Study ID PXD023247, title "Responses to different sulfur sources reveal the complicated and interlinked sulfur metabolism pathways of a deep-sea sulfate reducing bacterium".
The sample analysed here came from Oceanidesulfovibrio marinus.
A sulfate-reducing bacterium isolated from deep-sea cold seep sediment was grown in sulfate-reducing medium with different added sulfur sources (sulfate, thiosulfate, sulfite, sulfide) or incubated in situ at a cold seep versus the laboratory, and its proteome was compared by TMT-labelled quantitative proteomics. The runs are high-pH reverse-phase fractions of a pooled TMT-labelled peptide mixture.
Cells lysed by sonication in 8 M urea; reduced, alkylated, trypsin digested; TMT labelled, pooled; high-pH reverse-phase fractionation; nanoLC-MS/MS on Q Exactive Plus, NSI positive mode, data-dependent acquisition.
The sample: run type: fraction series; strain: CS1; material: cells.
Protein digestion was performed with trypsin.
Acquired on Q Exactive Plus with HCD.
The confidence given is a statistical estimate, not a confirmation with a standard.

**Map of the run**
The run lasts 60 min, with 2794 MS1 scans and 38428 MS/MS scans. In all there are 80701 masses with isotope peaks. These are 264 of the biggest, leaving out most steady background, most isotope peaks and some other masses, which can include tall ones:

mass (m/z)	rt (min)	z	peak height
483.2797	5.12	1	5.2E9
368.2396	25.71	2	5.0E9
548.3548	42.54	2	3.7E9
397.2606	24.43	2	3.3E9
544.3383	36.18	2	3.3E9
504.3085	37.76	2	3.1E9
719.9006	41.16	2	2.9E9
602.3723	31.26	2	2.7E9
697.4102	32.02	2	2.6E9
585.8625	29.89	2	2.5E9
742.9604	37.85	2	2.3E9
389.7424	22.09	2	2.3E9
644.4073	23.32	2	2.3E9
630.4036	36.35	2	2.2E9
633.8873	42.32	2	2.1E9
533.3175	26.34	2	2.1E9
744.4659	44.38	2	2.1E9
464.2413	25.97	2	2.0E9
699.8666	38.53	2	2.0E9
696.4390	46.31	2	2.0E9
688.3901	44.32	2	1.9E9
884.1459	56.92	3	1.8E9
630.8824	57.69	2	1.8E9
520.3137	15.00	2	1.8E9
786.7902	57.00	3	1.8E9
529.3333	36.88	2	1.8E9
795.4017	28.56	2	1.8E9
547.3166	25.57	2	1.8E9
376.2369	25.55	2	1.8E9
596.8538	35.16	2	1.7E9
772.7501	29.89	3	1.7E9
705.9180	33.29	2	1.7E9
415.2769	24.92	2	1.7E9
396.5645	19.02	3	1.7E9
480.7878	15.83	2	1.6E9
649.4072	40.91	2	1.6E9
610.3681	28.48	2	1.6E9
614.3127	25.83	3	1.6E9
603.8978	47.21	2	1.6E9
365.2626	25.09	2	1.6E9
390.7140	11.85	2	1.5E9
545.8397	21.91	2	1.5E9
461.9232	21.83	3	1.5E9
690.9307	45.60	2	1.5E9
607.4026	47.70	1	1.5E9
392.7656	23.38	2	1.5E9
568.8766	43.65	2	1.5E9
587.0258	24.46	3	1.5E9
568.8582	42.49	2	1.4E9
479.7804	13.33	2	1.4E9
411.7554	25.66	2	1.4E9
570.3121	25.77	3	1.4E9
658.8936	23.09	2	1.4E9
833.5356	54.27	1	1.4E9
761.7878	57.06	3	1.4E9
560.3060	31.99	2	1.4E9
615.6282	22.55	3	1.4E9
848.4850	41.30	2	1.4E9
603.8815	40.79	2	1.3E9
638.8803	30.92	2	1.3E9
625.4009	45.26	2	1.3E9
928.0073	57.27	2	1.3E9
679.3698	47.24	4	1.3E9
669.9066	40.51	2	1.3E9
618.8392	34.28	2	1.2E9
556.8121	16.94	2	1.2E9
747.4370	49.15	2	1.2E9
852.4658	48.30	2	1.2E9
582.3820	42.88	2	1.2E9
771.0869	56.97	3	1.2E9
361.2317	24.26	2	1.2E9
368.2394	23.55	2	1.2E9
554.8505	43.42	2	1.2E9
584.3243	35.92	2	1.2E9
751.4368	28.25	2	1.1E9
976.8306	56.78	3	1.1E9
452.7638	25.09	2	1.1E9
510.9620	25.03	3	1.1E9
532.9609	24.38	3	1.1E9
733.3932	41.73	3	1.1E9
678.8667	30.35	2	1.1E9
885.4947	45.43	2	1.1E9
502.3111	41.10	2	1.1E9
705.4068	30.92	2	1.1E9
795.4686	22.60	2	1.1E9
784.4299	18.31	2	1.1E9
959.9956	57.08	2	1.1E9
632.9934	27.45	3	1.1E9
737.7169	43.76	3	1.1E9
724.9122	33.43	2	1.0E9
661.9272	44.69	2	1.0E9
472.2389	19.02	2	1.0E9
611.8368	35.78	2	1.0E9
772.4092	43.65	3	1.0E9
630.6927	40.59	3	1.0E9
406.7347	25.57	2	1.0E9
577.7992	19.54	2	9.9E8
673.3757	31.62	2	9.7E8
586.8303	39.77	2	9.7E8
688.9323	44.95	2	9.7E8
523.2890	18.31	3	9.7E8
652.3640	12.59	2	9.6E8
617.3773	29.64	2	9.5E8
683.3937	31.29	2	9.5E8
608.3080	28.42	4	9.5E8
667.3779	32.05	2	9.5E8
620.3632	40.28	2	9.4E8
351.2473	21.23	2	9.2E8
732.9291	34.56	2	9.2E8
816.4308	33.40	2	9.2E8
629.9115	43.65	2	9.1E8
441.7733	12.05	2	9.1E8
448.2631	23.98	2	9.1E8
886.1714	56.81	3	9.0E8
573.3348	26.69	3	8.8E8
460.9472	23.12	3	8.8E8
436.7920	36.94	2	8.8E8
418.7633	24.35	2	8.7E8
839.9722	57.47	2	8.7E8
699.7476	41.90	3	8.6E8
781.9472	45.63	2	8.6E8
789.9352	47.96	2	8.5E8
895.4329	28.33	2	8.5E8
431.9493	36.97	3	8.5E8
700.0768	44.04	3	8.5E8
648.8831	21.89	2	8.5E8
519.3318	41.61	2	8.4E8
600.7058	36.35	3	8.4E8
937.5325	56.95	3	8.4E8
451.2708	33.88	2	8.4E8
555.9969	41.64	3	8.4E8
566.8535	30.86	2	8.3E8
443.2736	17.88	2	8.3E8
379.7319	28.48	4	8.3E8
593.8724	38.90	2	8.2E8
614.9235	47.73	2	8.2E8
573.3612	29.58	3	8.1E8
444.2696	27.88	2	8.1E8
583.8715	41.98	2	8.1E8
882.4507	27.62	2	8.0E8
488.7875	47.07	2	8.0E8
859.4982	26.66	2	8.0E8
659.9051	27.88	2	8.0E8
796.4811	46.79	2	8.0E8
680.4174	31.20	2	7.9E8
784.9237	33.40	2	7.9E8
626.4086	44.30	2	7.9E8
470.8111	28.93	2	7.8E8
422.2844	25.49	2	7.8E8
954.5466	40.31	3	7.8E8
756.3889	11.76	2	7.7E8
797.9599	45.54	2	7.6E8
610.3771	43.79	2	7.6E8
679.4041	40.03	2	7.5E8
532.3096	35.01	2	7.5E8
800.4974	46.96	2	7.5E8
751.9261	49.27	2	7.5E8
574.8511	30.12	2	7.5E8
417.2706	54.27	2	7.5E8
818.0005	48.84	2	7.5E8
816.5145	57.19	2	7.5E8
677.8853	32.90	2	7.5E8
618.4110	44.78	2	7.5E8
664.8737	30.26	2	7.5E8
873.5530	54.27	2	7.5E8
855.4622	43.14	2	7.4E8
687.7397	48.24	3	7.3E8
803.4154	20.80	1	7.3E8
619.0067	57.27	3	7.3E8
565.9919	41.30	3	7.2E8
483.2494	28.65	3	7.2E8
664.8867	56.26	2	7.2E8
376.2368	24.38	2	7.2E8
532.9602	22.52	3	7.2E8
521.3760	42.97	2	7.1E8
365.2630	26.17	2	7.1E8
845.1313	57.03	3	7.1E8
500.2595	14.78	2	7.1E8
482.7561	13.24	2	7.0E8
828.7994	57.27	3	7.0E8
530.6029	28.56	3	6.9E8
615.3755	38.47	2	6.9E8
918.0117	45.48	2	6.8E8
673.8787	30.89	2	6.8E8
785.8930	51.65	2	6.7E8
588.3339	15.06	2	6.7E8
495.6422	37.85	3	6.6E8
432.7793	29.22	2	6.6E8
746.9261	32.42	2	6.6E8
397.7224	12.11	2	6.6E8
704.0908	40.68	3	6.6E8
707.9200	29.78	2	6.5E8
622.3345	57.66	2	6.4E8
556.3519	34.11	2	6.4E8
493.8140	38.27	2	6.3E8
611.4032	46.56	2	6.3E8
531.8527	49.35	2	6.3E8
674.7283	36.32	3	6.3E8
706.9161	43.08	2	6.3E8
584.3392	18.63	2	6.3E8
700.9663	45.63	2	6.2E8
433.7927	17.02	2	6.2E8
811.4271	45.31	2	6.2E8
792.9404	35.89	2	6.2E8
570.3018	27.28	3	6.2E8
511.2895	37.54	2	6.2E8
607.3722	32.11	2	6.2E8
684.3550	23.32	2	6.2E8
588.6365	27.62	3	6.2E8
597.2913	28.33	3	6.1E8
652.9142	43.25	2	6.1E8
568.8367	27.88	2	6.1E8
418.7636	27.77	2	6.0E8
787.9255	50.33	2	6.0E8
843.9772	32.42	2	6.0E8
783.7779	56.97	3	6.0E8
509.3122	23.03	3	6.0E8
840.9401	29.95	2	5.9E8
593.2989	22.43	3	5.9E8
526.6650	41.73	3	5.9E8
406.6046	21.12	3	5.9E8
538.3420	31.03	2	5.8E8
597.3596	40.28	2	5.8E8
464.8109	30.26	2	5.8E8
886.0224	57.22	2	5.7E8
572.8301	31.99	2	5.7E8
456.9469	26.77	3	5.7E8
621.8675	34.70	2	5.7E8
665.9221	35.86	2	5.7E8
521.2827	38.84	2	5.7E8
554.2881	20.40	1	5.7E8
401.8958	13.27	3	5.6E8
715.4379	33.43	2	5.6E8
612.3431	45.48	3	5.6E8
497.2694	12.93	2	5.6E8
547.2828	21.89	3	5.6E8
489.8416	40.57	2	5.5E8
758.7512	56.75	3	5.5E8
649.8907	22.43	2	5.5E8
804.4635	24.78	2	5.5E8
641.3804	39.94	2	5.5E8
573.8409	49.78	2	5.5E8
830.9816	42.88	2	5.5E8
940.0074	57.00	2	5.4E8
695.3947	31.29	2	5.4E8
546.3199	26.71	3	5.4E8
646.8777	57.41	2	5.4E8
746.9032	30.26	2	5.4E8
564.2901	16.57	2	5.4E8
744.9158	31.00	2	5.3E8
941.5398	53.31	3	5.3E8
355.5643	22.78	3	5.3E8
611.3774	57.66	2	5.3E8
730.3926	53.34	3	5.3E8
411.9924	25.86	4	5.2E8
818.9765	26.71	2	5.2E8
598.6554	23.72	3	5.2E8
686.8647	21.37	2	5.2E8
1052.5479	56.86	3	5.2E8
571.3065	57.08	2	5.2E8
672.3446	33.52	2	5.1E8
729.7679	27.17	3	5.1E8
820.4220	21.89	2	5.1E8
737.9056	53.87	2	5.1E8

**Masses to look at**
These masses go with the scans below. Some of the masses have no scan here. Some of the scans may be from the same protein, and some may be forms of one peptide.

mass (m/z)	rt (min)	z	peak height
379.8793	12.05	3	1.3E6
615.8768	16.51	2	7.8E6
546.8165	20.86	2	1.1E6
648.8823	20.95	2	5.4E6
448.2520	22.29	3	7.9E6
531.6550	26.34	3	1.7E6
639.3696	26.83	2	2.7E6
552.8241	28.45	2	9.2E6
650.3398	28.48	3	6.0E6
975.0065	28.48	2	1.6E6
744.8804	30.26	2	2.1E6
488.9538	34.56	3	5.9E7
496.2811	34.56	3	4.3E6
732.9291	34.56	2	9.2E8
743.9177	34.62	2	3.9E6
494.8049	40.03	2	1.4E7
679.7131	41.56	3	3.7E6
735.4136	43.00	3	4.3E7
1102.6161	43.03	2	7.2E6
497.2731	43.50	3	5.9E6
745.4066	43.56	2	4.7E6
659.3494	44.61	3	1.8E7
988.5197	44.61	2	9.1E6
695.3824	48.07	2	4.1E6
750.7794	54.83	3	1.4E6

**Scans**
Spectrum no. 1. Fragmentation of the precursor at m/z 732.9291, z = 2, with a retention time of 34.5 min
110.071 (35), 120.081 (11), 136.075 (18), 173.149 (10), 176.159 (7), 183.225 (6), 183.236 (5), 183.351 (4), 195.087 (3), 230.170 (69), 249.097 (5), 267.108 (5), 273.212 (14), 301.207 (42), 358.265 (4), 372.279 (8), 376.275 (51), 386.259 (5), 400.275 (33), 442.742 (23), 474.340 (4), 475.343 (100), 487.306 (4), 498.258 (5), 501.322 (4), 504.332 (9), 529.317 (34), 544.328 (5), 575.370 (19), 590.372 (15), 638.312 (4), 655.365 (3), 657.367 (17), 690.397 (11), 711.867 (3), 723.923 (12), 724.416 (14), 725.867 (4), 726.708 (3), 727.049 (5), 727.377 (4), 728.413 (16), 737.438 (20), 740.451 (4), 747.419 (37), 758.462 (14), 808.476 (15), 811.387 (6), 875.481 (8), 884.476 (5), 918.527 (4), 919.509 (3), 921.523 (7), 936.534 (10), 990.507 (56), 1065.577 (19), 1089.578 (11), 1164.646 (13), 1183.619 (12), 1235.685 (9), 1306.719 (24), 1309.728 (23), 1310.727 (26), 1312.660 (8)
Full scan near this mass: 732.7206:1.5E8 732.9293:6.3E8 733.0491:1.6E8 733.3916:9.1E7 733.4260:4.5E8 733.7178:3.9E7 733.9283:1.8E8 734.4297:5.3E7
Interpreted peaks: 475.34 = y2; 230.17 = cleaved tag; 990.51 = b7; 376.28 = y1; 301.21 = b1; 529.32 = b3; 400.28 = b2; 737.44 = y4; 1065.58 = y7; 728.41 = b5; 808.48 = y5; 590.37 = y3; 724.42 = precursor-NH3^2; 273.21 = a1; 1164.65 = y8; 723.92 = precursor-H2O^2; 1089.58 = b8; 120.08 = immonium F; 936.53 = y6; 372.28 = a2; 875.48 = b6; 501.32 = a3; 918.53 = y6-H2O; 358.27 = y1-H2O; 919.51 = y6-NH3
Top candidate: (tmt)-AVEQAFDVK(tmt) (confident, 99%)
Probably co-isolated: (tmt)-GVTGLTYFDEHGDAQK(tmt), 3+, precursor 732.72. Ions: 386.26 = b2; 487.31 = b3; 504.33 = y2; 544.33 = b4; 575.37 = y3; 690.40 = y4; 747.42 = y5; 758.46 = b6; 884.48 = y6; 921.52 = b7; 1183.62 = b9; 1312.66 = b10

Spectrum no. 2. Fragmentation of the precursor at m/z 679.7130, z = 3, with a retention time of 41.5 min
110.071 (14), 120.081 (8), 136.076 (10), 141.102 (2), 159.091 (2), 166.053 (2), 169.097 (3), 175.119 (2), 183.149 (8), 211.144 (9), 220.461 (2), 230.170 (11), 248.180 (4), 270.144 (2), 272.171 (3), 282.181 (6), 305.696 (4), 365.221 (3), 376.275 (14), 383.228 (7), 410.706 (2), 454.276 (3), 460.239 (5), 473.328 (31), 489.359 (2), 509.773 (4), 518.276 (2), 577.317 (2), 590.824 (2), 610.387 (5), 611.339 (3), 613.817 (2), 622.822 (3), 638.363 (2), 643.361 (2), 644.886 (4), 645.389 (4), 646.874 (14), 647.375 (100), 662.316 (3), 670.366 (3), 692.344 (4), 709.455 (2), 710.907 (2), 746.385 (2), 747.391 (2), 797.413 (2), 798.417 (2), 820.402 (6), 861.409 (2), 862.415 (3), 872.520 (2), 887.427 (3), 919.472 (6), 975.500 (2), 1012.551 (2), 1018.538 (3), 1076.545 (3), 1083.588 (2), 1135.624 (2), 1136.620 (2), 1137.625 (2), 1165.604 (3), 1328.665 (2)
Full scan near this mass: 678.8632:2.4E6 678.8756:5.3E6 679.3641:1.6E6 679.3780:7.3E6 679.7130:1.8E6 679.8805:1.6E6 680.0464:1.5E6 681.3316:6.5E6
Interpreted peaks: 473.33 = y2; 376.28 = y1; 110.07 = immonium H; 230.17 = cleaved tag; 136.08 = immonium Y; 120.08 = immonium F; 919.47 = b6; 820.40 = b5; 610.39 = y3; 692.34 = b4; 305.70 = y3^2; 1165.60 = b8; 1018.54 = b7; 1328.67 = b9; 709.46 = y4; 872.52 = y5; 577.32 = b3
Top candidate: (tmt)-EFAN(deam)QVVFYVHPK(tmt) (confident, 98%)

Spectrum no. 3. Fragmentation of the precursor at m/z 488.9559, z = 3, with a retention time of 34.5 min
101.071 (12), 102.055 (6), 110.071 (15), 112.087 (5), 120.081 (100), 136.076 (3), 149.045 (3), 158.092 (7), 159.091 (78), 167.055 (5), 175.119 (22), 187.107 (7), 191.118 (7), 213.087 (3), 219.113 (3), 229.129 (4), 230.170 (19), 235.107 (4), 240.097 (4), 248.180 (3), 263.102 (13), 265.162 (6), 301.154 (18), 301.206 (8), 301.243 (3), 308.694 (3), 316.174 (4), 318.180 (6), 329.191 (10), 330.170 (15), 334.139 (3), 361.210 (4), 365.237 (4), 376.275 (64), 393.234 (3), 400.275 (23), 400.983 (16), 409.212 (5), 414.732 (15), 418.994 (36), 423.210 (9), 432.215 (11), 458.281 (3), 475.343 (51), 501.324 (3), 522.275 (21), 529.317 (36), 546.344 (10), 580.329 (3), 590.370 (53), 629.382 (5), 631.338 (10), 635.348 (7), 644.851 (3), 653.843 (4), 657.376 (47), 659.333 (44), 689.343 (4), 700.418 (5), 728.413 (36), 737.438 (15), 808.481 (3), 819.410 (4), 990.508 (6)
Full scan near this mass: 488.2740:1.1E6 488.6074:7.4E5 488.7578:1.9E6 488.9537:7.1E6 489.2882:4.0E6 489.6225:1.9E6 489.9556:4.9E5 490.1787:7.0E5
Same neutral mass as scan 1, at another charge and at about the same time. Shared peaks include scan 1's b3, b5, b7, y1, y2, y3, y4 and y5.
Interpreted peaks: 120.08 = immonium F; 376.28 = y1; 590.37 = y3; 475.34 = y2; 657.38 = b4; 728.41 = b5; 529.32 = b3; 400.28 = b2; 230.17 = cleaved tag; 737.44 = y4; 263.10 = internal-FD; 101.07 = immonium Q; 301.21 = b1; 191.12 = internal-AF-CO; 102.06 = immonium E; 990.51 = b7; 700.42 = a5; 629.38 = a4; 235.11 = internal-FD-CO; 219.11 = internal-AF; 501.32 = a3; 808.48 = y5; 334.14 = internal-AFD
Top candidate: (tmt)-AVEQAFDVK(tmt) (confident, 99%)

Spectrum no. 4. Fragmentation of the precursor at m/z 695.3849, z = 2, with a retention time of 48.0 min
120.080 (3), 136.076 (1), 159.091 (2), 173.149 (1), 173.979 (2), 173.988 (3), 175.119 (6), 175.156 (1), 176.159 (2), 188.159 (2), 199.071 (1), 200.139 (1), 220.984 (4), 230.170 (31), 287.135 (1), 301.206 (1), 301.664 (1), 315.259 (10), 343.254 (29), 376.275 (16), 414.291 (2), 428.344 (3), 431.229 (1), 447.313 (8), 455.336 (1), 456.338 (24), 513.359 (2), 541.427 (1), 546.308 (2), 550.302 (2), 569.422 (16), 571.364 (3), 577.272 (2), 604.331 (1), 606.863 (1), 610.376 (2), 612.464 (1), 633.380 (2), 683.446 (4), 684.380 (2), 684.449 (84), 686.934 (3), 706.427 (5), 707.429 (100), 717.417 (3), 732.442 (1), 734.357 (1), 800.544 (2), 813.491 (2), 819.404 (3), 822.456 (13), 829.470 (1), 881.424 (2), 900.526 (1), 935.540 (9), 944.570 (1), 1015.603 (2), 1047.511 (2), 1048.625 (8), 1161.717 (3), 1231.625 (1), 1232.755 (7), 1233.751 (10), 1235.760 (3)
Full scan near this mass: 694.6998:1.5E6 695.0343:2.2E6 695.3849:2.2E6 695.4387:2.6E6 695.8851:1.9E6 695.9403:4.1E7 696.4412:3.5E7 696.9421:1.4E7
Interpreted peaks: 684.45 = b4; 230.17 = cleaved tag; 343.25 = b1; 456.34 = b2; 315.26 = a1; 175.12 = y1; 571.36 = b3; 428.34 = a2; 819.40 = y6; 159.09 = immonium W; 813.49 = b5; 1047.51 = y8; 577.27 = y4; 900.53 = b6; 287.14 = y2-NH3
Top candidate: (tmt)-IIDLESWER (confident, 99%)
Probably co-isolated: (tmt)-LLLDPYAK(tmt), 2+, precursor 695.94. Ions: 376.28 = y1; 447.31 = y2; 569.42 = b3; 610.38 = y3; 707.43 = y4; 822.46 = y5; 935.54 = y6; 944.57 = b6; 1015.60 = b7; 1048.63 = y7

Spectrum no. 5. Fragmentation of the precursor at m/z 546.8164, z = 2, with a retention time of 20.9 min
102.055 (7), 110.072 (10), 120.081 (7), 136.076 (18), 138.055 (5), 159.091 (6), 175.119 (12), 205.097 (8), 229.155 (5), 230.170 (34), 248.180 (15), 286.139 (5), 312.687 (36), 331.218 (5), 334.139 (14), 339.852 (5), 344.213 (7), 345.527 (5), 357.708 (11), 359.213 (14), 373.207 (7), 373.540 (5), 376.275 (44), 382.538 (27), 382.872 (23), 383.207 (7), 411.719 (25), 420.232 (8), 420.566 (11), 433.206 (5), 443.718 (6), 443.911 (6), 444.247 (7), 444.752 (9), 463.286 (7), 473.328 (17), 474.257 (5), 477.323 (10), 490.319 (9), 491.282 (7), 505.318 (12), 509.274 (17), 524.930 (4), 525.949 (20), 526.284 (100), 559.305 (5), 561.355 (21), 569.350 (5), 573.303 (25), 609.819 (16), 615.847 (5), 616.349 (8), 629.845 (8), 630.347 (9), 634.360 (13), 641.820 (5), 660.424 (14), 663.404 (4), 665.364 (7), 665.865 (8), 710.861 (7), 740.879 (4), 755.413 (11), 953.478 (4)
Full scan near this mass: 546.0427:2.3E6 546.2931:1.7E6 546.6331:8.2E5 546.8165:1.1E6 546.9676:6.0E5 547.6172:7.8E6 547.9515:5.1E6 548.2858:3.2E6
Interpreted peaks: 376.28 = y1; 230.17 = cleaved tag; 561.36 = y3; 334.14 = b3; 660.42 = y4; 490.32 = y2; 205.10 = b2; 102.06 = immonium E; 120.08 = immonium F; 433.21 = b4
Top candidate: FGEVVANK(tmt) (confident, 99%)

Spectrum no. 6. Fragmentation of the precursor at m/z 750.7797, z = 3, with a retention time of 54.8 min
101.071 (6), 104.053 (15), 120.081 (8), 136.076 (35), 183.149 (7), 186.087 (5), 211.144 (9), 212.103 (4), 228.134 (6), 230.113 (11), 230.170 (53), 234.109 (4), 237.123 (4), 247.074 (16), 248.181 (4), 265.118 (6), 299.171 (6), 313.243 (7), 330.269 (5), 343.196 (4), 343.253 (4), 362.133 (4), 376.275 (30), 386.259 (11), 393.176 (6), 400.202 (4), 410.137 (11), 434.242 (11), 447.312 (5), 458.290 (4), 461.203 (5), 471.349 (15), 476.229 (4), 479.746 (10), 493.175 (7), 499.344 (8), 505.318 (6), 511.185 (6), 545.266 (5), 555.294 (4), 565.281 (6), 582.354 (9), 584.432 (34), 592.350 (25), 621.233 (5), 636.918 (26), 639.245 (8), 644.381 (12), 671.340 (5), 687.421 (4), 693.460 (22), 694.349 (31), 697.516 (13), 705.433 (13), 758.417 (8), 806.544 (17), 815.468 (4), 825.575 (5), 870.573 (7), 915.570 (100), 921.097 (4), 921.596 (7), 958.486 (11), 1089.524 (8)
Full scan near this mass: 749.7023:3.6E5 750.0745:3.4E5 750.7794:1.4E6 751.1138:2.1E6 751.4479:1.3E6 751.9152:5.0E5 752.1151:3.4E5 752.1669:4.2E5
Interpreted peaks: 915.57 = y6; 230.17 = cleaved tag; 136.08 = immonium Y; 584.43 = internal-LLK(tmt); 376.28 = y1; 636.92 = y7^2; 592.35 = y3; 693.46 = y8^2; 806.54 = y10^2; 247.07 = b2; 104.05 = immonium M; 471.35 = internal-LK(tmt); 705.43 = y4; 697.52 = internal-ILLK(tmt); 410.14 = b3; 230.11 = internal-TQ; 211.14 = internal-PL; 639.25 = b5; 493.18 = b4-H2O; 870.57 = y11^2; 183.15 = internal-PL-CO; 921.60 = y12^2 iso1; 101.07 = immonium Q; 511.19 = b4; 505.32 = y2; 265.12 = internal-YT; 393.18 = internal-YTQ; 621.23 = b5-H2O; 343.20 = internal-TQI; 237.12 = internal-YT-CO; 921.10 = y12^2; 687.42 = y4-H2O; 458.29 = y6^2; 212.10 = internal-TQ-H2O
Top candidate: MDYTQILLK(tmt)PLISEK(tmt) (confident, 99%)

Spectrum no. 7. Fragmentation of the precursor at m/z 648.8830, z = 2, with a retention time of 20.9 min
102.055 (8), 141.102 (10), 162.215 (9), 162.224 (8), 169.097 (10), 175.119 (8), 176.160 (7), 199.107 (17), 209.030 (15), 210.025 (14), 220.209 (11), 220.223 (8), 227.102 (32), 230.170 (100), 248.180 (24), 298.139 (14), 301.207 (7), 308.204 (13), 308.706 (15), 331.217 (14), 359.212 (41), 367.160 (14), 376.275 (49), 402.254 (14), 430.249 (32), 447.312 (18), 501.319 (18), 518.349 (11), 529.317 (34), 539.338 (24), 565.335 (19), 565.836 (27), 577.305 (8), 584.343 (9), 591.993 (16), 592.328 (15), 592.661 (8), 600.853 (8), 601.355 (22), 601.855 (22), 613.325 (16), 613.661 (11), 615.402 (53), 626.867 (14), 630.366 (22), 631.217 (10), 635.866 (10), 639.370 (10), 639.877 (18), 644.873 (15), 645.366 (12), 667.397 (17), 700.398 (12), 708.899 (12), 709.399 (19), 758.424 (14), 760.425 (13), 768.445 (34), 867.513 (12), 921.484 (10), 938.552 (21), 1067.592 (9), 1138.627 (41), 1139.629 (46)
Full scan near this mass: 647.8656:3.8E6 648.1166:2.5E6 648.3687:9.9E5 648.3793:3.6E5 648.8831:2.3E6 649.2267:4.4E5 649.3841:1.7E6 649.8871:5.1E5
Interpreted peaks: 230.17 = cleaved tag; 376.28 = y1; 359.21 = b1; 768.45 = y4; 529.32 = b3; 430.25 = b2; 539.34 = y2; 630.37 = b4; 938.55 = y6; 639.88 = precursor-H2O^2; 501.32 = a3; 667.40 = y3; 402.25 = a2; 331.22 = a1; 758.42 = b5; 867.51 = y5; 921.48 = b6; 102.06 = immonium E
Top candidate: (tmt)-EAVTQYK(tmt) (confident, 99%)

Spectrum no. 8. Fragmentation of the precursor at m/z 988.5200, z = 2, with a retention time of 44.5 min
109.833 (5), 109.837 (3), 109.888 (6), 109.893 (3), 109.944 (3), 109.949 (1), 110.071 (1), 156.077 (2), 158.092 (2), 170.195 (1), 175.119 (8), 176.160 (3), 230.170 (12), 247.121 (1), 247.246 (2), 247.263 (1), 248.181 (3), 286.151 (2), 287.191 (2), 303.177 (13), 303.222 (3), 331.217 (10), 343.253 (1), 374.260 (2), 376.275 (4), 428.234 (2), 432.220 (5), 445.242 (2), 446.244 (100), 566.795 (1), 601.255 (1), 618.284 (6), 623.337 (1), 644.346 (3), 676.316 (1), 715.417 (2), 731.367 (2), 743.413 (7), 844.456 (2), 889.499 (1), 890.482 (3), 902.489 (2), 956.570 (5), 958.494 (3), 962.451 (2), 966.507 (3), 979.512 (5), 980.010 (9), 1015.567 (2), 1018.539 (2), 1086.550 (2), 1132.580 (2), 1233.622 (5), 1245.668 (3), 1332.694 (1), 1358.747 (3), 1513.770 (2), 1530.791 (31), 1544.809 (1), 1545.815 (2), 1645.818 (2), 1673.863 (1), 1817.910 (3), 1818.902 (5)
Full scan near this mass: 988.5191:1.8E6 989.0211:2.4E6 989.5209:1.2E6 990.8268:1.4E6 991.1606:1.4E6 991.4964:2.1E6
Interpreted peaks: 446.24 = b2; 1530.79 = y13; 303.18 = y2; 230.17 = cleaved tag; 331.22 = b1; 980.01 = precursor-NH3^2; 175.12 = y1; 743.41 = b5; 618.28 = y5; 1233.62 = y10; 432.22 = y3; 979.51 = precursor-H2O^2; 1245.67 = b9; 890.48 = b6; 644.35 = b4; 1358.75 = b10; 958.49 = y8; 303.22 = a1; 731.37 = y6; 715.42 = a5; 1645.82 = y14; 1018.54 = b7; 286.15 = y2-NH3; 1132.58 = b8; 1086.55 = y9; 445.24 = internal-PTVF; 428.23 = b2-H2O; 1513.77 = y13-NH3; 1545.82 = b12 iso1; 158.09 = y1-NH3; 844.46 = y7; 1673.86 = b13; 1544.81 = b12; 601.26 = y5-NH3; 1332.69 = y11
Top candidate: (tmt)-TDPTVFQNLIGEEQR (confident, 99%)

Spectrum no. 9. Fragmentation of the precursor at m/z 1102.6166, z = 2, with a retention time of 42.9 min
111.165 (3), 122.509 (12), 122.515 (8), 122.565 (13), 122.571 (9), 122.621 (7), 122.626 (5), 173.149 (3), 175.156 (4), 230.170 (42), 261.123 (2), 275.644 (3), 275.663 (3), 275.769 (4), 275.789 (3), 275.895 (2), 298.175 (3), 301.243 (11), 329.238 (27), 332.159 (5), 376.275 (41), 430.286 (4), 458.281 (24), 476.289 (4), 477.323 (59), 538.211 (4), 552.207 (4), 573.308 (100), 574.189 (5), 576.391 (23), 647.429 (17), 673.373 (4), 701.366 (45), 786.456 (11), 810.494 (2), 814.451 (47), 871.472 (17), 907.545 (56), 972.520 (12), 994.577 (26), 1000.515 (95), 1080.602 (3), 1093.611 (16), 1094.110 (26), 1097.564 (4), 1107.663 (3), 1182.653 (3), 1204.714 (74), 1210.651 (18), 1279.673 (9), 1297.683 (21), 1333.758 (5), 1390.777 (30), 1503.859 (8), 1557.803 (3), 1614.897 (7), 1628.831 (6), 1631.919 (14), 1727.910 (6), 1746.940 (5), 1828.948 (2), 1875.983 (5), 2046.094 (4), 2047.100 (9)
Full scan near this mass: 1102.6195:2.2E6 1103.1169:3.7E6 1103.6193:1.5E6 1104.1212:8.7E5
Interpreted peaks: 573.31 = b3; 1000.52 = b7; 1204.71 = y9; 477.32 = y2; 907.55 = y6; 814.45 = b5; 701.37 = b4; 230.17 = cleaved tag; 376.28 = y1; 1390.78 = y11; 329.24 = b1; 994.58 = y7; 1094.11 = precursor-NH3^2; 458.28 = b2; 576.39 = y3; 1297.68 = b10; 1210.65 = b9; 647.43 = y4; 871.47 = b6; 1093.61 = precursor-H2O^2; 1631.92 = y13; 972.52 = a7; 301.24 = a1; 786.46 = a5; 1279.67 = b10-H2O; 1503.86 = y12; 1614.90 = y13-NH3; 1727.91 = b14; 1628.83 = b13; 1333.76 = y10; 1875.98 = y15; 1746.94 = y14; 332.16 = internal-PYA; 673.37 = a4; 1097.56 = b8; 430.29 = a2; 298.18 = internal-PLS; 1557.80 = b12; 1182.65 = a9; 1107.66 = y8; 810.49 = y5; 261.12 = internal-PY; 1828.95 = b15
Top candidate: (tmt)-VEDQIGEPLSPYAVTK(tmt) (confident, 99%)

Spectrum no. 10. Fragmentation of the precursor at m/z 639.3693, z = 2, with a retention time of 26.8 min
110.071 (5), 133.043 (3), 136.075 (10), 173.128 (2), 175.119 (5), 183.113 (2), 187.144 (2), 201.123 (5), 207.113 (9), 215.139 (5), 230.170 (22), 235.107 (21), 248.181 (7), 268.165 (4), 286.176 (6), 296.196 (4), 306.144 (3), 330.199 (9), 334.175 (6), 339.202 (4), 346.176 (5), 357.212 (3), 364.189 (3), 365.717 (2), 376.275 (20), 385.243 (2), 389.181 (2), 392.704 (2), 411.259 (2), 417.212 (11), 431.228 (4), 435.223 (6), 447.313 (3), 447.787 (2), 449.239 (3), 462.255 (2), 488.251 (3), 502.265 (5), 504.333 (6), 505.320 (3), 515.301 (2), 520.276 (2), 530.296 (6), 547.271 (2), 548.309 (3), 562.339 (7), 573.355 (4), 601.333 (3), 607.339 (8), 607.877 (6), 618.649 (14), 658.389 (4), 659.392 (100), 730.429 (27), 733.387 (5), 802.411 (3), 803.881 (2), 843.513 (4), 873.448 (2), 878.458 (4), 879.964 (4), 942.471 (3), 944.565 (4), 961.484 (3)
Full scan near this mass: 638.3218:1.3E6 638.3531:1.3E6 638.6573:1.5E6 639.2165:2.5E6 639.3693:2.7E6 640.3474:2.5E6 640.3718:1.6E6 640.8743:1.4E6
Interpreted peaks: 659.39 = y4; 730.43 = y5; 230.17 = cleaved tag; 235.11 = b2; 376.28 = y1; 417.21 = b4-H2O; 136.08 = immonium Y; 207.11 = a2; 562.34 = y3; 286.18 = internal-TLA; 334.18 = b3; 435.22 = b4; 530.30 = b5-H2O; 201.12 = internal-VT; 346.18 = internal-YVT-H2O; 215.14 = internal-TL; 339.20 = internal-LAPG; 944.57 = y7; 268.17 = internal-TLA-H2O; 843.51 = y6; 505.32 = y2; 601.33 = b6-H2O; 548.31 = b5; 364.19 = internal-YVT; 365.72 = y5^2; 385.24 = internal-VTLA; 183.11 = internal-VT-H2O; 187.14 = internal-TL-CO; 173.13 = internal-VT-CO
Top candidate: AYVTLAPGEK(tmt) (confident, 99%)

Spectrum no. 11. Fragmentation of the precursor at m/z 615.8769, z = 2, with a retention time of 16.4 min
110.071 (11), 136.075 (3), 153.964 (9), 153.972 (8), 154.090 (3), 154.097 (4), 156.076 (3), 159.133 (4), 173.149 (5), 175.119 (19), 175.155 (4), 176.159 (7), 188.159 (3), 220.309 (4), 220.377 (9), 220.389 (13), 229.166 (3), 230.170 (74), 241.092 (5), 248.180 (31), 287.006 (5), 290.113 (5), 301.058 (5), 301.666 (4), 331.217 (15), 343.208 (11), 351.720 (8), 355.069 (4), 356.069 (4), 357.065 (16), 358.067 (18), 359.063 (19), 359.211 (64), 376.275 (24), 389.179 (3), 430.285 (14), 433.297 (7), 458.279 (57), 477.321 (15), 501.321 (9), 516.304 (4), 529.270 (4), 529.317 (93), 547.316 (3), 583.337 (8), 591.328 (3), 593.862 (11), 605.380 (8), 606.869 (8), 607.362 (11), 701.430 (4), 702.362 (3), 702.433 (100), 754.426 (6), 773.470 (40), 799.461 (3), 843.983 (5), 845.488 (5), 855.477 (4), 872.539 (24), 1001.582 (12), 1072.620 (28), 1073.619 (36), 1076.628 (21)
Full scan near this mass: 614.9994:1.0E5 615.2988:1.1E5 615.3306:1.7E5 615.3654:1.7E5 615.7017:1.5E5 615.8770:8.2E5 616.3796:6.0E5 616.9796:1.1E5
Interpreted peaks: 702.43 = y4; 529.32 = b3; 230.17 = cleaved tag; 359.21 = b1; 458.28 = b2; 773.47 = y5; 376.28 = y1; 872.54 = y6; 477.32 = y2; 331.22 = a1; 430.29 = a2; 607.36 = precursor-NH3^2; 343.21 = y4-NH3^2; 501.32 = a3; 351.72 = y4^2; 606.87 = precursor-H2O^2; 605.38 = y3; 754.43 = b5; 855.48 = b6
Top candidate: (tmt)-EVAPQTK(tmt) (confident, 99%)

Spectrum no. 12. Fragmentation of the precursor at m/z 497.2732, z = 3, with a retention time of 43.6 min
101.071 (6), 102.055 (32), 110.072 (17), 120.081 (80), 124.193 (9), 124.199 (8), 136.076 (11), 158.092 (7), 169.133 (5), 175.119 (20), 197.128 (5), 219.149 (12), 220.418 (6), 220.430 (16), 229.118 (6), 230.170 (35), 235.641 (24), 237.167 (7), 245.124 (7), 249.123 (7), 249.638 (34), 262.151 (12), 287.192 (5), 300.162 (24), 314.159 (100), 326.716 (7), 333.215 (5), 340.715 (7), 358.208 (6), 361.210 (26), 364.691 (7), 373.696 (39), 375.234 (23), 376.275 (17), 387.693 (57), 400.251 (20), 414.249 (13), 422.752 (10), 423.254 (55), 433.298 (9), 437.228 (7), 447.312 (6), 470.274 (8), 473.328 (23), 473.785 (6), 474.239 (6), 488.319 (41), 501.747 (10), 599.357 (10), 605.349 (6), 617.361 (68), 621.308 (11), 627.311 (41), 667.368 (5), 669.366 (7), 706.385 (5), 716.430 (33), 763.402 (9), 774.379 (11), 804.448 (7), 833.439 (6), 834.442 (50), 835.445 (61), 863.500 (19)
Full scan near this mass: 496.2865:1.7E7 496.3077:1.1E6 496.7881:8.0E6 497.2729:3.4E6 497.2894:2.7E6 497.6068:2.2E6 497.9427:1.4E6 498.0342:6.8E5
Interpreted peaks: 314.16 = b3^2; 120.08 = immonium F; 617.36 = y5; 387.69 = b4^2; 627.31 = b3; 488.32 = y4; 230.17 = cleaved tag; 249.64 = b2^2; 716.43 = y6; 102.06 = immonium E; 361.21 = b1; 375.23 = y3; 175.12 = y1; 863.50 = y7; 110.07 = immonium H; 262.15 = y2; 774.38 = b4; 501.75 = b6^2; 470.27 = a2; 158.09 = y1-NH3; 437.23 = b5^2; 245.12 = y2-NH3; 358.21 = y3-NH3; 229.12 = internal-VE; 333.22 = a1
Top candidate: (tmt)-MHEFVELLSR (confident, 99%)

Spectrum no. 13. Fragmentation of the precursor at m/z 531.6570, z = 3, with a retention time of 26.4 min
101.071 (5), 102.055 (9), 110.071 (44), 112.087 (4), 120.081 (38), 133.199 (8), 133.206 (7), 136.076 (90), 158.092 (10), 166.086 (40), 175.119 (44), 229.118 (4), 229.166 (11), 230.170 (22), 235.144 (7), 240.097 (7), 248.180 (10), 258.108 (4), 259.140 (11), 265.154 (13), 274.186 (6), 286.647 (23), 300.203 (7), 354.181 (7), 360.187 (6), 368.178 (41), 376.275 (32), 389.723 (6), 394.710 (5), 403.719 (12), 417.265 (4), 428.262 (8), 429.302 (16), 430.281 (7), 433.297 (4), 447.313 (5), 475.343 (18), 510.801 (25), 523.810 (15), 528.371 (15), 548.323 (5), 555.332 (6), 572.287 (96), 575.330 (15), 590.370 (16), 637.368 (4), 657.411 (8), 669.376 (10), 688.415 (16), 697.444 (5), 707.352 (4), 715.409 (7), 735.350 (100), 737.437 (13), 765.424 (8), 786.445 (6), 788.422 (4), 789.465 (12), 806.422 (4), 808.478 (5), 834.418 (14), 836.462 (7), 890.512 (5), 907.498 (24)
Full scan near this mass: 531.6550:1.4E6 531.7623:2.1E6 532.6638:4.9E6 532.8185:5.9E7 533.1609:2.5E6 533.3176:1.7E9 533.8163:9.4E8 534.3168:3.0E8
Compared with scan 3, this peptide measures about 128.10 Da heavier. Recurring here: scan 3's y1, y2, y3, y4 and y5. Shifted by that mass: that scan's b1 to 429.30 (b2 here), b2 to 528.37 (b3 here), b3 to 657.41 (b4 here).
Interpreted peaks: 120.08 = immonium F; 376.28 = y1; 230.17 = cleaved tag; 475.34 = y2; 590.37 = y3; 429.30 = b2; 528.37 = b3; 737.44 = y4; 102.06 = immonium E; 657.41 = b4; 101.07 = immonium Q; 808.48 = y5
Top candidate: K(tmt)AVEQAFDVK(tmt) (fairly confident, 85%)

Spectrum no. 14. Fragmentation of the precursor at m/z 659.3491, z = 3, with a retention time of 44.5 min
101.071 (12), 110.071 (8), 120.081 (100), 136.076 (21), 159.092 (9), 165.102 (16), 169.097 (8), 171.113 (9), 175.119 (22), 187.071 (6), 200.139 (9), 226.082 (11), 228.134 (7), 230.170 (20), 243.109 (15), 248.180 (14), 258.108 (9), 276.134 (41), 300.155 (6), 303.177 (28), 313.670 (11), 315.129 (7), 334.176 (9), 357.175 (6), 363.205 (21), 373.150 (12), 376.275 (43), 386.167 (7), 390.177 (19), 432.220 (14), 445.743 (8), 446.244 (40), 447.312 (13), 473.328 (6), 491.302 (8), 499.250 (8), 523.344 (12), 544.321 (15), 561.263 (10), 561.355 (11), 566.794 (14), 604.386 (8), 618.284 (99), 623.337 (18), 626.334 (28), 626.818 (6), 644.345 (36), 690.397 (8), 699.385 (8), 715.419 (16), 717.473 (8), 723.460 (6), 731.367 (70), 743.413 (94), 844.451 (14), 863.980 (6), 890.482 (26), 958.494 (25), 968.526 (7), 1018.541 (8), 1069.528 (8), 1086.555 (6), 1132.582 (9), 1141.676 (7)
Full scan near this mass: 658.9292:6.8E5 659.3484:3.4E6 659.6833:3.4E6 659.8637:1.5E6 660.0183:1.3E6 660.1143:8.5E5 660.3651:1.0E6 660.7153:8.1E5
The same neutral mass as scan 8, in a different charge state and at about the same time. Shared peaks include that scan's y1, y2, y3, y5, y6, y7, y8 and y9.
Interpreted peaks: 120.08 = immonium F; 618.28 = y5; 743.41 = b5; 731.37 = y6; 276.13 = internal-FQ; 446.24 = b2; 644.35 = b4; 303.18 = y2; 626.33 = b4-H2O; 890.48 = b6; 958.49 = y8; 175.12 = y1; 230.17 = cleaved tag; 390.18 = internal-FQN; 715.42 = a5; 243.11 = internal-QN; 432.22 = y3; 844.45 = y7; 101.07 = immonium Q; 561.26 = y4; 1132.58 = b8; 258.11 = internal-EQ; 200.14 = internal-NL-CO; 171.11 = internal-IG; 1069.53 = y9-NH3; 1018.54 = b7; 228.13 = internal-NL; 1086.56 = y9; 187.07 = internal-GE; 300.16 = internal-IGE
Top candidate: (tmt)-TDPTVFQNLIGEEQR (confident, 99%)

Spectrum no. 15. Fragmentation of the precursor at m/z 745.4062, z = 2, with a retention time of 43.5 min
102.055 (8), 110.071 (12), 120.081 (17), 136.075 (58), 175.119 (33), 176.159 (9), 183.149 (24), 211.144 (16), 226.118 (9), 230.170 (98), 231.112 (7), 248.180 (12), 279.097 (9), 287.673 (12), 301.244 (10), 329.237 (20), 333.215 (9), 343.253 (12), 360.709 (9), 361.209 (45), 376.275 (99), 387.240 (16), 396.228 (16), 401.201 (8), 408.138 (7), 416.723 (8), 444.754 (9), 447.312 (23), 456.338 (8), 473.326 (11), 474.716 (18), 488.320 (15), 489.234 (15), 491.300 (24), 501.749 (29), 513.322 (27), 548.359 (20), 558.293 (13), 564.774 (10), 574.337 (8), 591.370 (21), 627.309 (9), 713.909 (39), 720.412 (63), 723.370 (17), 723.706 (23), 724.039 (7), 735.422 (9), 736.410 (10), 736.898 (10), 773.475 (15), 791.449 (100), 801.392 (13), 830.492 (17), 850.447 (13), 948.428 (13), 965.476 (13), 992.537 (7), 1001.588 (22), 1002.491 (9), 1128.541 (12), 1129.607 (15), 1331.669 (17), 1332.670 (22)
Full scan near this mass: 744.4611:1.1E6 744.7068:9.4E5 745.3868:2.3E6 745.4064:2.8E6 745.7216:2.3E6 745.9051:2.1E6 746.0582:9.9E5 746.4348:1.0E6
The same neutral mass as scan 12, in a different charge state and at about the same time. Recurring here: scan 12's b1, b3, b6^2, y1 and y4.
Interpreted peaks: 230.17 = cleaved tag; 361.21 = b1; 175.12 = y1; 501.75 = b6^2; 120.08 = immonium F; 1129.61 = y9; 488.32 = y4; 558.29 = b7^2; 110.07 = immonium H; 736.41 = precursor-H2O^2; 736.90 = precursor-NH3^2; 627.31 = b3; 1002.49 = b6; 333.22 = a1; 102.06 = immonium E; 992.54 = y8
Top candidate: (tmt)-MHEFVELLSR (confident, 99%)

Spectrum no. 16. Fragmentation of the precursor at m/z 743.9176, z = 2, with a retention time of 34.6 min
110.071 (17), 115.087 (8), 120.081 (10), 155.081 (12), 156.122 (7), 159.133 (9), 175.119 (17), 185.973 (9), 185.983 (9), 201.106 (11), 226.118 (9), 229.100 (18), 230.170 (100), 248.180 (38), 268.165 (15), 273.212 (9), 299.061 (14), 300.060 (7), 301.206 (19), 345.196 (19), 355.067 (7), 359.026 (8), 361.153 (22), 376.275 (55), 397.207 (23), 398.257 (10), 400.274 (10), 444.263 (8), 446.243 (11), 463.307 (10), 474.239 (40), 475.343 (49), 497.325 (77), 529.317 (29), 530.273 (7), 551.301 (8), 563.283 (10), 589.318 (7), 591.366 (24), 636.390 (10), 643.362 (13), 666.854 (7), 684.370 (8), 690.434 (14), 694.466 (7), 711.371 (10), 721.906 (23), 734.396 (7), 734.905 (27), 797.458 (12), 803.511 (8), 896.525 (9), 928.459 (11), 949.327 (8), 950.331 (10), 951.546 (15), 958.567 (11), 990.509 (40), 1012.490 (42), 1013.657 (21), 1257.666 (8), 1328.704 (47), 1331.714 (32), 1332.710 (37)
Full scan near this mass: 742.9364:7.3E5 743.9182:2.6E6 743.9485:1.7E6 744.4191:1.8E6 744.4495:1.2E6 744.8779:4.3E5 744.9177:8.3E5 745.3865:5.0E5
Relative to scan 3, this peptide measures about 21.97 Da heavier. The peaks in common include scan 3's b1, b2, y1 and y2. Moved by the same mass: that scan's b3 to 551.30, b7 to 1012.49.
Interpreted peaks: 230.17 = cleaved tag; 376.28 = y1; 475.34 = y2; 1012.49 = b7; 734.91 = precursor-H2O^2; 301.21 = b1; 120.08 = immonium F; 400.27 = b2; 273.21 = a1; 551.30 = b3
Top candidate: (tmt)-AVEQAFDVK(tmt), carrying a sodium ion in place of a proton (+21.982 Da) at an undetermined site (fairly confident, 90%)

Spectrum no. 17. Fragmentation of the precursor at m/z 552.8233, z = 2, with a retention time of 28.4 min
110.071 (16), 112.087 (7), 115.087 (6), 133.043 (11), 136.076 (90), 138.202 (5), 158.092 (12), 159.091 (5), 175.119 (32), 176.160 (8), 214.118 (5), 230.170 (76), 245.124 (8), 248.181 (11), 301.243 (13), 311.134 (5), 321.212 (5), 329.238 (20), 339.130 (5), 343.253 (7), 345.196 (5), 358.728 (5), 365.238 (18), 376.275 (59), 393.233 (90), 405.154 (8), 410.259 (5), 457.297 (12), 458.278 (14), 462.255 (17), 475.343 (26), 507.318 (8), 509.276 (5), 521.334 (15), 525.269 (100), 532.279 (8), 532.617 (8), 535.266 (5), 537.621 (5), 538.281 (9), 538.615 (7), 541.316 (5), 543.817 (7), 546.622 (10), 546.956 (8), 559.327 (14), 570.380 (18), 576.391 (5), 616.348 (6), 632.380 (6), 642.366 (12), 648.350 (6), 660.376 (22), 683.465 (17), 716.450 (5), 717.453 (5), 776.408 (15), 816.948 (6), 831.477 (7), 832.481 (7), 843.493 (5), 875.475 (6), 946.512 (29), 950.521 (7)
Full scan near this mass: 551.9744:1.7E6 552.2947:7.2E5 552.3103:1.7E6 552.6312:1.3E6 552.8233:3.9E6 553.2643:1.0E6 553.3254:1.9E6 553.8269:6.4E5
Interpreted peaks: 230.17 = cleaved tag; 175.12 = y1; 329.24 = b1; 570.38 = b3; 683.47 = b4; 776.41 = y6; 301.24 = a1; 457.30 = b2; 158.09 = y1-NH3; 133.04 = immonium C(cam); 245.12 = y2-NH3; 405.15 = y3-NH3; 543.82 = precursor-H2O^2; 112.09 = immonium R-NH3; 648.35 = y5; 535.27 = y4; 843.49 = b5
Top candidate: (tmt)-VQILC(cam)SR (confident, 99%)

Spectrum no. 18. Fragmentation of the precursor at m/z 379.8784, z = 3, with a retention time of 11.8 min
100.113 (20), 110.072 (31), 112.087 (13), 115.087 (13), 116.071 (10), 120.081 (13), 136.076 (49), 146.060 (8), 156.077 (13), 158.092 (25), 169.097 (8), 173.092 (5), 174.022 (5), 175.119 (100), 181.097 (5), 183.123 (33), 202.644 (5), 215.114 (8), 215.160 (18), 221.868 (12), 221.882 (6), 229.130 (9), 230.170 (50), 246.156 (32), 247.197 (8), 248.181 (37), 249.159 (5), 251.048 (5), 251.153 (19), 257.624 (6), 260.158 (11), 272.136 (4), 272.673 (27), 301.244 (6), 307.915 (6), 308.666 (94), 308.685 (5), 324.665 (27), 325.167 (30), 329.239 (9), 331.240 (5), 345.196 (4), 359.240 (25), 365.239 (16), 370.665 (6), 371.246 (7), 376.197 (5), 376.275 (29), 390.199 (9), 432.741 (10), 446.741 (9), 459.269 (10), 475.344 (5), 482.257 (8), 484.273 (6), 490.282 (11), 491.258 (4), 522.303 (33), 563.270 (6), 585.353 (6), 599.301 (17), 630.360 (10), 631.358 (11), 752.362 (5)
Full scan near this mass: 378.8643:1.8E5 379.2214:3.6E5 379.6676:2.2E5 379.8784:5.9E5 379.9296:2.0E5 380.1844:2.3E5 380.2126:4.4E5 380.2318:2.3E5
Interpreted peaks: 175.12 = y1; 308.67 = b3^2; 230.17 = cleaved tag; 136.08 = immonium Y; 522.30 = y4; 246.16 = y2; 359.24 = y3; 158.09 = y1-NH3; 251.15 = b2^2; 599.30 = b3-NH3; 112.09 = immonium R-NH3; 390.20 = b4^2; 446.74 = b5^2; 229.13 = y2-NH3; 482.26 = b6^2; 484.27 = b2-NH3; 752.36 = y6
Top candidate: (tmt)-RDDYLAR (confident, 99%)

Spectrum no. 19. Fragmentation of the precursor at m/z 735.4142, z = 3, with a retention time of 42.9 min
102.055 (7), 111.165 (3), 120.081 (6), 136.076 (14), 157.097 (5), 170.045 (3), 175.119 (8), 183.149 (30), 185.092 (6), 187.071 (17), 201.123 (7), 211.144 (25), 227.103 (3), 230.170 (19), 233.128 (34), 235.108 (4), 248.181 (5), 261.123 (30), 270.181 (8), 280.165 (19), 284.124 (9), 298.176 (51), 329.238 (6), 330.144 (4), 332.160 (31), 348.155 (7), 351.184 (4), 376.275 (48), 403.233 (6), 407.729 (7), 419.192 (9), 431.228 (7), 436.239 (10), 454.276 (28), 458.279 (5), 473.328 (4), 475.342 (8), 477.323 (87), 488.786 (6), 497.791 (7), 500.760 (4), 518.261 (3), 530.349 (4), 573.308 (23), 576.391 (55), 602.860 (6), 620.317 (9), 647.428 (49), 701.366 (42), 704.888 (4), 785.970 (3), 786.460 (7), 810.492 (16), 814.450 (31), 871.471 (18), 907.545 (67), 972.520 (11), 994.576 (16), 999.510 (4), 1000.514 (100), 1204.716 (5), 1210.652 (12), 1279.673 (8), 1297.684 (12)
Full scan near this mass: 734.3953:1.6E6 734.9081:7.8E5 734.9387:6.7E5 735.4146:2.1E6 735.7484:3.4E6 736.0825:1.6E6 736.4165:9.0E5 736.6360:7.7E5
The same neutral mass as scan 9, at another charge and at about the same time. Recurring here: that scan's y1, y2, y3, y4, y5, y6, y7 and y9.
Interpreted peaks: 1000.51 = b7; 477.32 = y2; 907.55 = y6; 576.39 = y3; 298.18 = internal-PLS; 647.43 = y4; 376.28 = y1; 701.37 = b4; 233.13 = internal-PY-CO; 814.45 = b5; 332.16 = internal-PYA; 261.12 = internal-PY; 183.15 = internal-PL-CO; 454.28 = y6^2; 211.14 = internal-PL; 573.31 = b3; 230.17 = cleaved tag; 280.17 = internal-PLS-H2O; 871.47 = b6; 187.07 = internal-GE; 810.49 = y5; 994.58 = y7; 136.08 = immonium Y; 1210.65 = b9; 1297.68 = b10; 972.52 = a7; 419.19 = internal-SPYA; 284.12 = internal-GEP; 1279.67 = b10-H2O; 497.79 = y7^2; 431.23 = internal-PYAV; 201.12 = internal-LS; 348.16 = internal-SPY; 786.46 = a5; 102.06 = immonium E; 488.79 = y7-H2O^2; 185.09 = internal-SP; 329.24 = b1; 602.86 = y9^2; 1204.72 = y9; 458.28 = b2; 157.10 = internal-SP-CO; 235.11 = internal-YA; 330.14 = internal-SPY-H2O; 227.10 = internal-EP
Top candidate: (tmt)-VEDQIGEPLSPYAVTK(tmt) (confident, 99%)

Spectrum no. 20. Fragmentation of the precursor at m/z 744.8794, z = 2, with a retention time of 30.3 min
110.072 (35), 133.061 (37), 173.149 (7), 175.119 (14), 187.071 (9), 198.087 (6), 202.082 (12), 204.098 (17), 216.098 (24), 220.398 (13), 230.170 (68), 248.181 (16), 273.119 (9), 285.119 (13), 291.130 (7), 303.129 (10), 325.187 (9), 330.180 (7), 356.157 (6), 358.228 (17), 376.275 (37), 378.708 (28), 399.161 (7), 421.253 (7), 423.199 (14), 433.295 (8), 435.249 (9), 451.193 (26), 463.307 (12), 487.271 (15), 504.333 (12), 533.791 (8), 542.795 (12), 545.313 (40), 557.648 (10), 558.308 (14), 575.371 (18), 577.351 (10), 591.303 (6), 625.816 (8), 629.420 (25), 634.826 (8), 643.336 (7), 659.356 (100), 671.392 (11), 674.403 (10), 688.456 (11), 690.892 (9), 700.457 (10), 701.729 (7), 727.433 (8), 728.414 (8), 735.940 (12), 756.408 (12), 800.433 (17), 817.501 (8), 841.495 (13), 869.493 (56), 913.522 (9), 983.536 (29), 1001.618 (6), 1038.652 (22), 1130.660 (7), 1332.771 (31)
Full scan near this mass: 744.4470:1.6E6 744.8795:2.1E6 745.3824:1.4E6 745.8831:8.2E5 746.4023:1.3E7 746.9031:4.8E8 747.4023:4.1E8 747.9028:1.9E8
Interpreted peaks: 659.36 = b4; 230.17 = cleaved tag; 869.49 = b6; 545.31 = b3; 133.06 = y1; 983.54 = b7; 204.10 = y2; 285.12 = internal-TNS-H2O; 841.50 = a6; 756.41 = b5; 303.13 = internal-TNS; 187.07 = y2-NH3; 273.12 = y3-H2O; 325.19 = internal-NPL; 728.41 = a5; 291.13 = y3
Top candidate: (tmt)-SLDNPLNTNSAN (confident, 99%)

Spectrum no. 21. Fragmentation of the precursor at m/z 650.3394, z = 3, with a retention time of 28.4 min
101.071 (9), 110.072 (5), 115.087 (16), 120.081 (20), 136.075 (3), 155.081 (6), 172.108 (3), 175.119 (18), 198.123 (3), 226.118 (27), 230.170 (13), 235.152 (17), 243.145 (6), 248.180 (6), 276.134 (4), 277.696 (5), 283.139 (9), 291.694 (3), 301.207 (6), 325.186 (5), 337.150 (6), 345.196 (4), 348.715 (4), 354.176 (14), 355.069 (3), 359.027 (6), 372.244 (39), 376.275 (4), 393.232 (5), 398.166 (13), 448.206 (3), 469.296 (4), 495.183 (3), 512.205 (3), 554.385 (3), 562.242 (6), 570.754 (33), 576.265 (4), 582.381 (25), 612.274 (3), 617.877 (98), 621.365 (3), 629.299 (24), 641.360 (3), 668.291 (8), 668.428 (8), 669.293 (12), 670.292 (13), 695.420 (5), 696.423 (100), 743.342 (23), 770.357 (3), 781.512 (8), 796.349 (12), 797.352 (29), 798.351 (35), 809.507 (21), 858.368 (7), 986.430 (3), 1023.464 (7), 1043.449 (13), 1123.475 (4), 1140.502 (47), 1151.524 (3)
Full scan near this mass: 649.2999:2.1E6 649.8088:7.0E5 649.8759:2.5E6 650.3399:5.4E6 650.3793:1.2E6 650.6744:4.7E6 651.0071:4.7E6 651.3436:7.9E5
Interpreted peaks: 696.42 = b5; 1140.50 = y10; 372.24 = b2; 570.75 = y10^2; 582.38 = b4; 629.30 = y5; 743.34 = y6; 809.51 = b6; 175.12 = y1; 1043.45 = y9; 230.17 = cleaved tag; 398.17 = internal-PGQD; 101.07 = immonium Q; 283.14 = internal-PGQ; 781.51 = a6; 668.43 = a5; 858.37 = y7; 301.21 = b1; 562.24 = y10-NH3^2; 155.08 = internal-PG; 325.19 = internal-PIN; 469.30 = b3; 1123.48 = y10-NH3; 512.21 = internal-PGQDN; 554.39 = a4; 612.27 = y5-NH3; 986.43 = y8
Top candidate: (tmt)-AAPINIPGQDNPNNER (confident, 99%)

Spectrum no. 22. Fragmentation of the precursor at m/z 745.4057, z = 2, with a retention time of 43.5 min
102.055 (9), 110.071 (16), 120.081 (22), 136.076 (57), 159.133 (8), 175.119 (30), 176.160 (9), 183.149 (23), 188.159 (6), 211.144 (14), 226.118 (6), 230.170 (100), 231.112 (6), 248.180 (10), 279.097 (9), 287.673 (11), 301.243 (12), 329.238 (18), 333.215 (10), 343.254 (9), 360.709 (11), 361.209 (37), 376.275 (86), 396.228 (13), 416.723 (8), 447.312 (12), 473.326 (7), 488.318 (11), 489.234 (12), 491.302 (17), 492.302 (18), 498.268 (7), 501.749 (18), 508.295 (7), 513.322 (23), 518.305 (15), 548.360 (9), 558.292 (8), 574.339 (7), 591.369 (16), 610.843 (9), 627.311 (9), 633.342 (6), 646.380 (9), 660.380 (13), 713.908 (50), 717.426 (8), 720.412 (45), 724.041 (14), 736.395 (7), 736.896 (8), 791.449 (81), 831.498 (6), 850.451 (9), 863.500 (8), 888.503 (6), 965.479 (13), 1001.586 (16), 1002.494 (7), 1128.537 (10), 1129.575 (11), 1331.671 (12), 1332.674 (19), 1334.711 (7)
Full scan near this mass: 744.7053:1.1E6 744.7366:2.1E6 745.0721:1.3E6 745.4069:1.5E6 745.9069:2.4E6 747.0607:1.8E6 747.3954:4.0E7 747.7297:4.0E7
Same neutral mass as scan 12, in a different charge state and at about the same time. Recurring here: that scan's b1, b3, b6^2, y1, y4 and y7.
Interpreted peaks: 230.17 = cleaved tag; 361.21 = b1; 175.12 = y1; 120.08 = immonium F; 501.75 = b6^2; 110.07 = immonium H; 488.32 = y4; 333.22 = a1; 102.06 = immonium E; 627.31 = b3; 736.90 = precursor-NH3^2; 863.50 = y7; 558.29 = b7^2; 498.27 = b2; 1002.49 = b6; 736.40 = precursor-H2O^2
Top candidate: (tmt)-MHEFVELLSR (confident, 99%)

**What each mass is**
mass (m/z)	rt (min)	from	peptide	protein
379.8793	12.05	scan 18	(tmt)-RDDYLAR	ABC transporter ATP-binding protein (A0ABX6NJ93)
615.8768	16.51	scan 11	(tmt)-EVAPQTK(tmt)	panB
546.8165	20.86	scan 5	FGEVVANK(tmt)	ABC transporter ATP-binding protein (A0ABX6NJ93)
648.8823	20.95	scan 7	(tmt)-EAVTQYK(tmt)	panB
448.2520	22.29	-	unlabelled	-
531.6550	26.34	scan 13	K(tmt)AVEQAFDVK(tmt)	rplW
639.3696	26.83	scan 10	AYVTLAPGEK(tmt)	rplW
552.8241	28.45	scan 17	(tmt)-VQILC(cam)SR	glyA
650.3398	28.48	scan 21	(tmt)-AAPINIPGQDNPNNER	Chloramphenicol acetyltransferase (A0ABX6NKM0)
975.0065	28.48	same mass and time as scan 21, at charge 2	(tmt)-AAPINIPGQDNPNNER	Chloramphenicol acetyltransferase (A0ABX6NKM0)
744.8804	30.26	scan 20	(tmt)-SLDNPLNTNSAN	SDR family oxidoreductase (A0ABX6NAR6)
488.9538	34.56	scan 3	(tmt)-AVEQAFDVK(tmt)	rplW
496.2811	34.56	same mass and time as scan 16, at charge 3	(tmt)-AVEQAFDVK(tmt) and a sodium ion in place of a proton (+21.982 Da), position not fixed by the fragments	rplW
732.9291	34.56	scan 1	(tmt)-AVEQAFDVK(tmt)	rplW
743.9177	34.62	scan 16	(tmt)-AVEQAFDVK(tmt), carrying a sodium ion in place of a proton (+21.982 Da) at an undetermined site	rplW
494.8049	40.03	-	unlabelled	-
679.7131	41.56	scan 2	(tmt)-EFAN(deam)QVVFYVHPK(tmt)	rplW
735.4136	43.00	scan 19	(tmt)-VEDQIGEPLSPYAVTK(tmt)	SDR family oxidoreductase (A0ABX6NAR6)
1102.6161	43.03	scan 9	(tmt)-VEDQIGEPLSPYAVTK(tmt)	SDR family oxidoreductase (A0ABX6NAR6)
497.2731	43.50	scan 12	(tmt)-MHEFVELLSR	glyA
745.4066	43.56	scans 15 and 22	(tmt)-MHEFVELLSR	glyA
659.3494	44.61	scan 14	(tmt)-TDPTVFQNLIGEEQR	glyA
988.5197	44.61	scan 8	(tmt)-TDPTVFQNLIGEEQR	glyA
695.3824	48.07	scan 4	(tmt)-IIDLESWER	Chloramphenicol acetyltransferase (A0ABX6NKM0)
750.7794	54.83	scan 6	MDYTQILLK(tmt)PLISEK(tmt)	rplW

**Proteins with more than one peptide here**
- Scans 1, 2, 3, 6, 10, 13 and 16: 5 peptides of Large ribosomal subunit protein uL23 (rplW, A0A6P1ZCS1). These scans cover residues 1-15, 21-33, 41-50 and 80-89 of its 96 residues.
- Scans 4 and 21: 2 peptides of Chloramphenicol acetyltransferase (E8L03_20355, A0ABX6NKM0). These scans cover residues 3-11 and 117-132 of its 212 residues.
- Scans 5 and 18: 2 peptides of ABC transporter ATP-binding protein (E8L03_18090, A0ABX6NJ93). These scans cover residues 17-24 and 113-119 of its 520 residues.
- Scans 7 and 11: 2 peptides of 3-methyl-2-oxobutanoate hydroxymethyltransferase (panB, A0A6P1Z9Z6). These scans cover residues 120-126 and 244-250 of its 276 residues.
- Scans 8, 12, 14, 15, 17 and 22: 3 peptides of Serine hydroxymethyltransferase (glyA, A0ABX6NLR3). These scans cover residues 1-25 and 406-412 of its 419 residues.
- Scans 9, 19 and 20: 2 peptides of SDR family oxidoreductase (E8L03_01530, A0ABX6NAR6). These scans cover residues 114-125 and 162-177 of its 353 residues.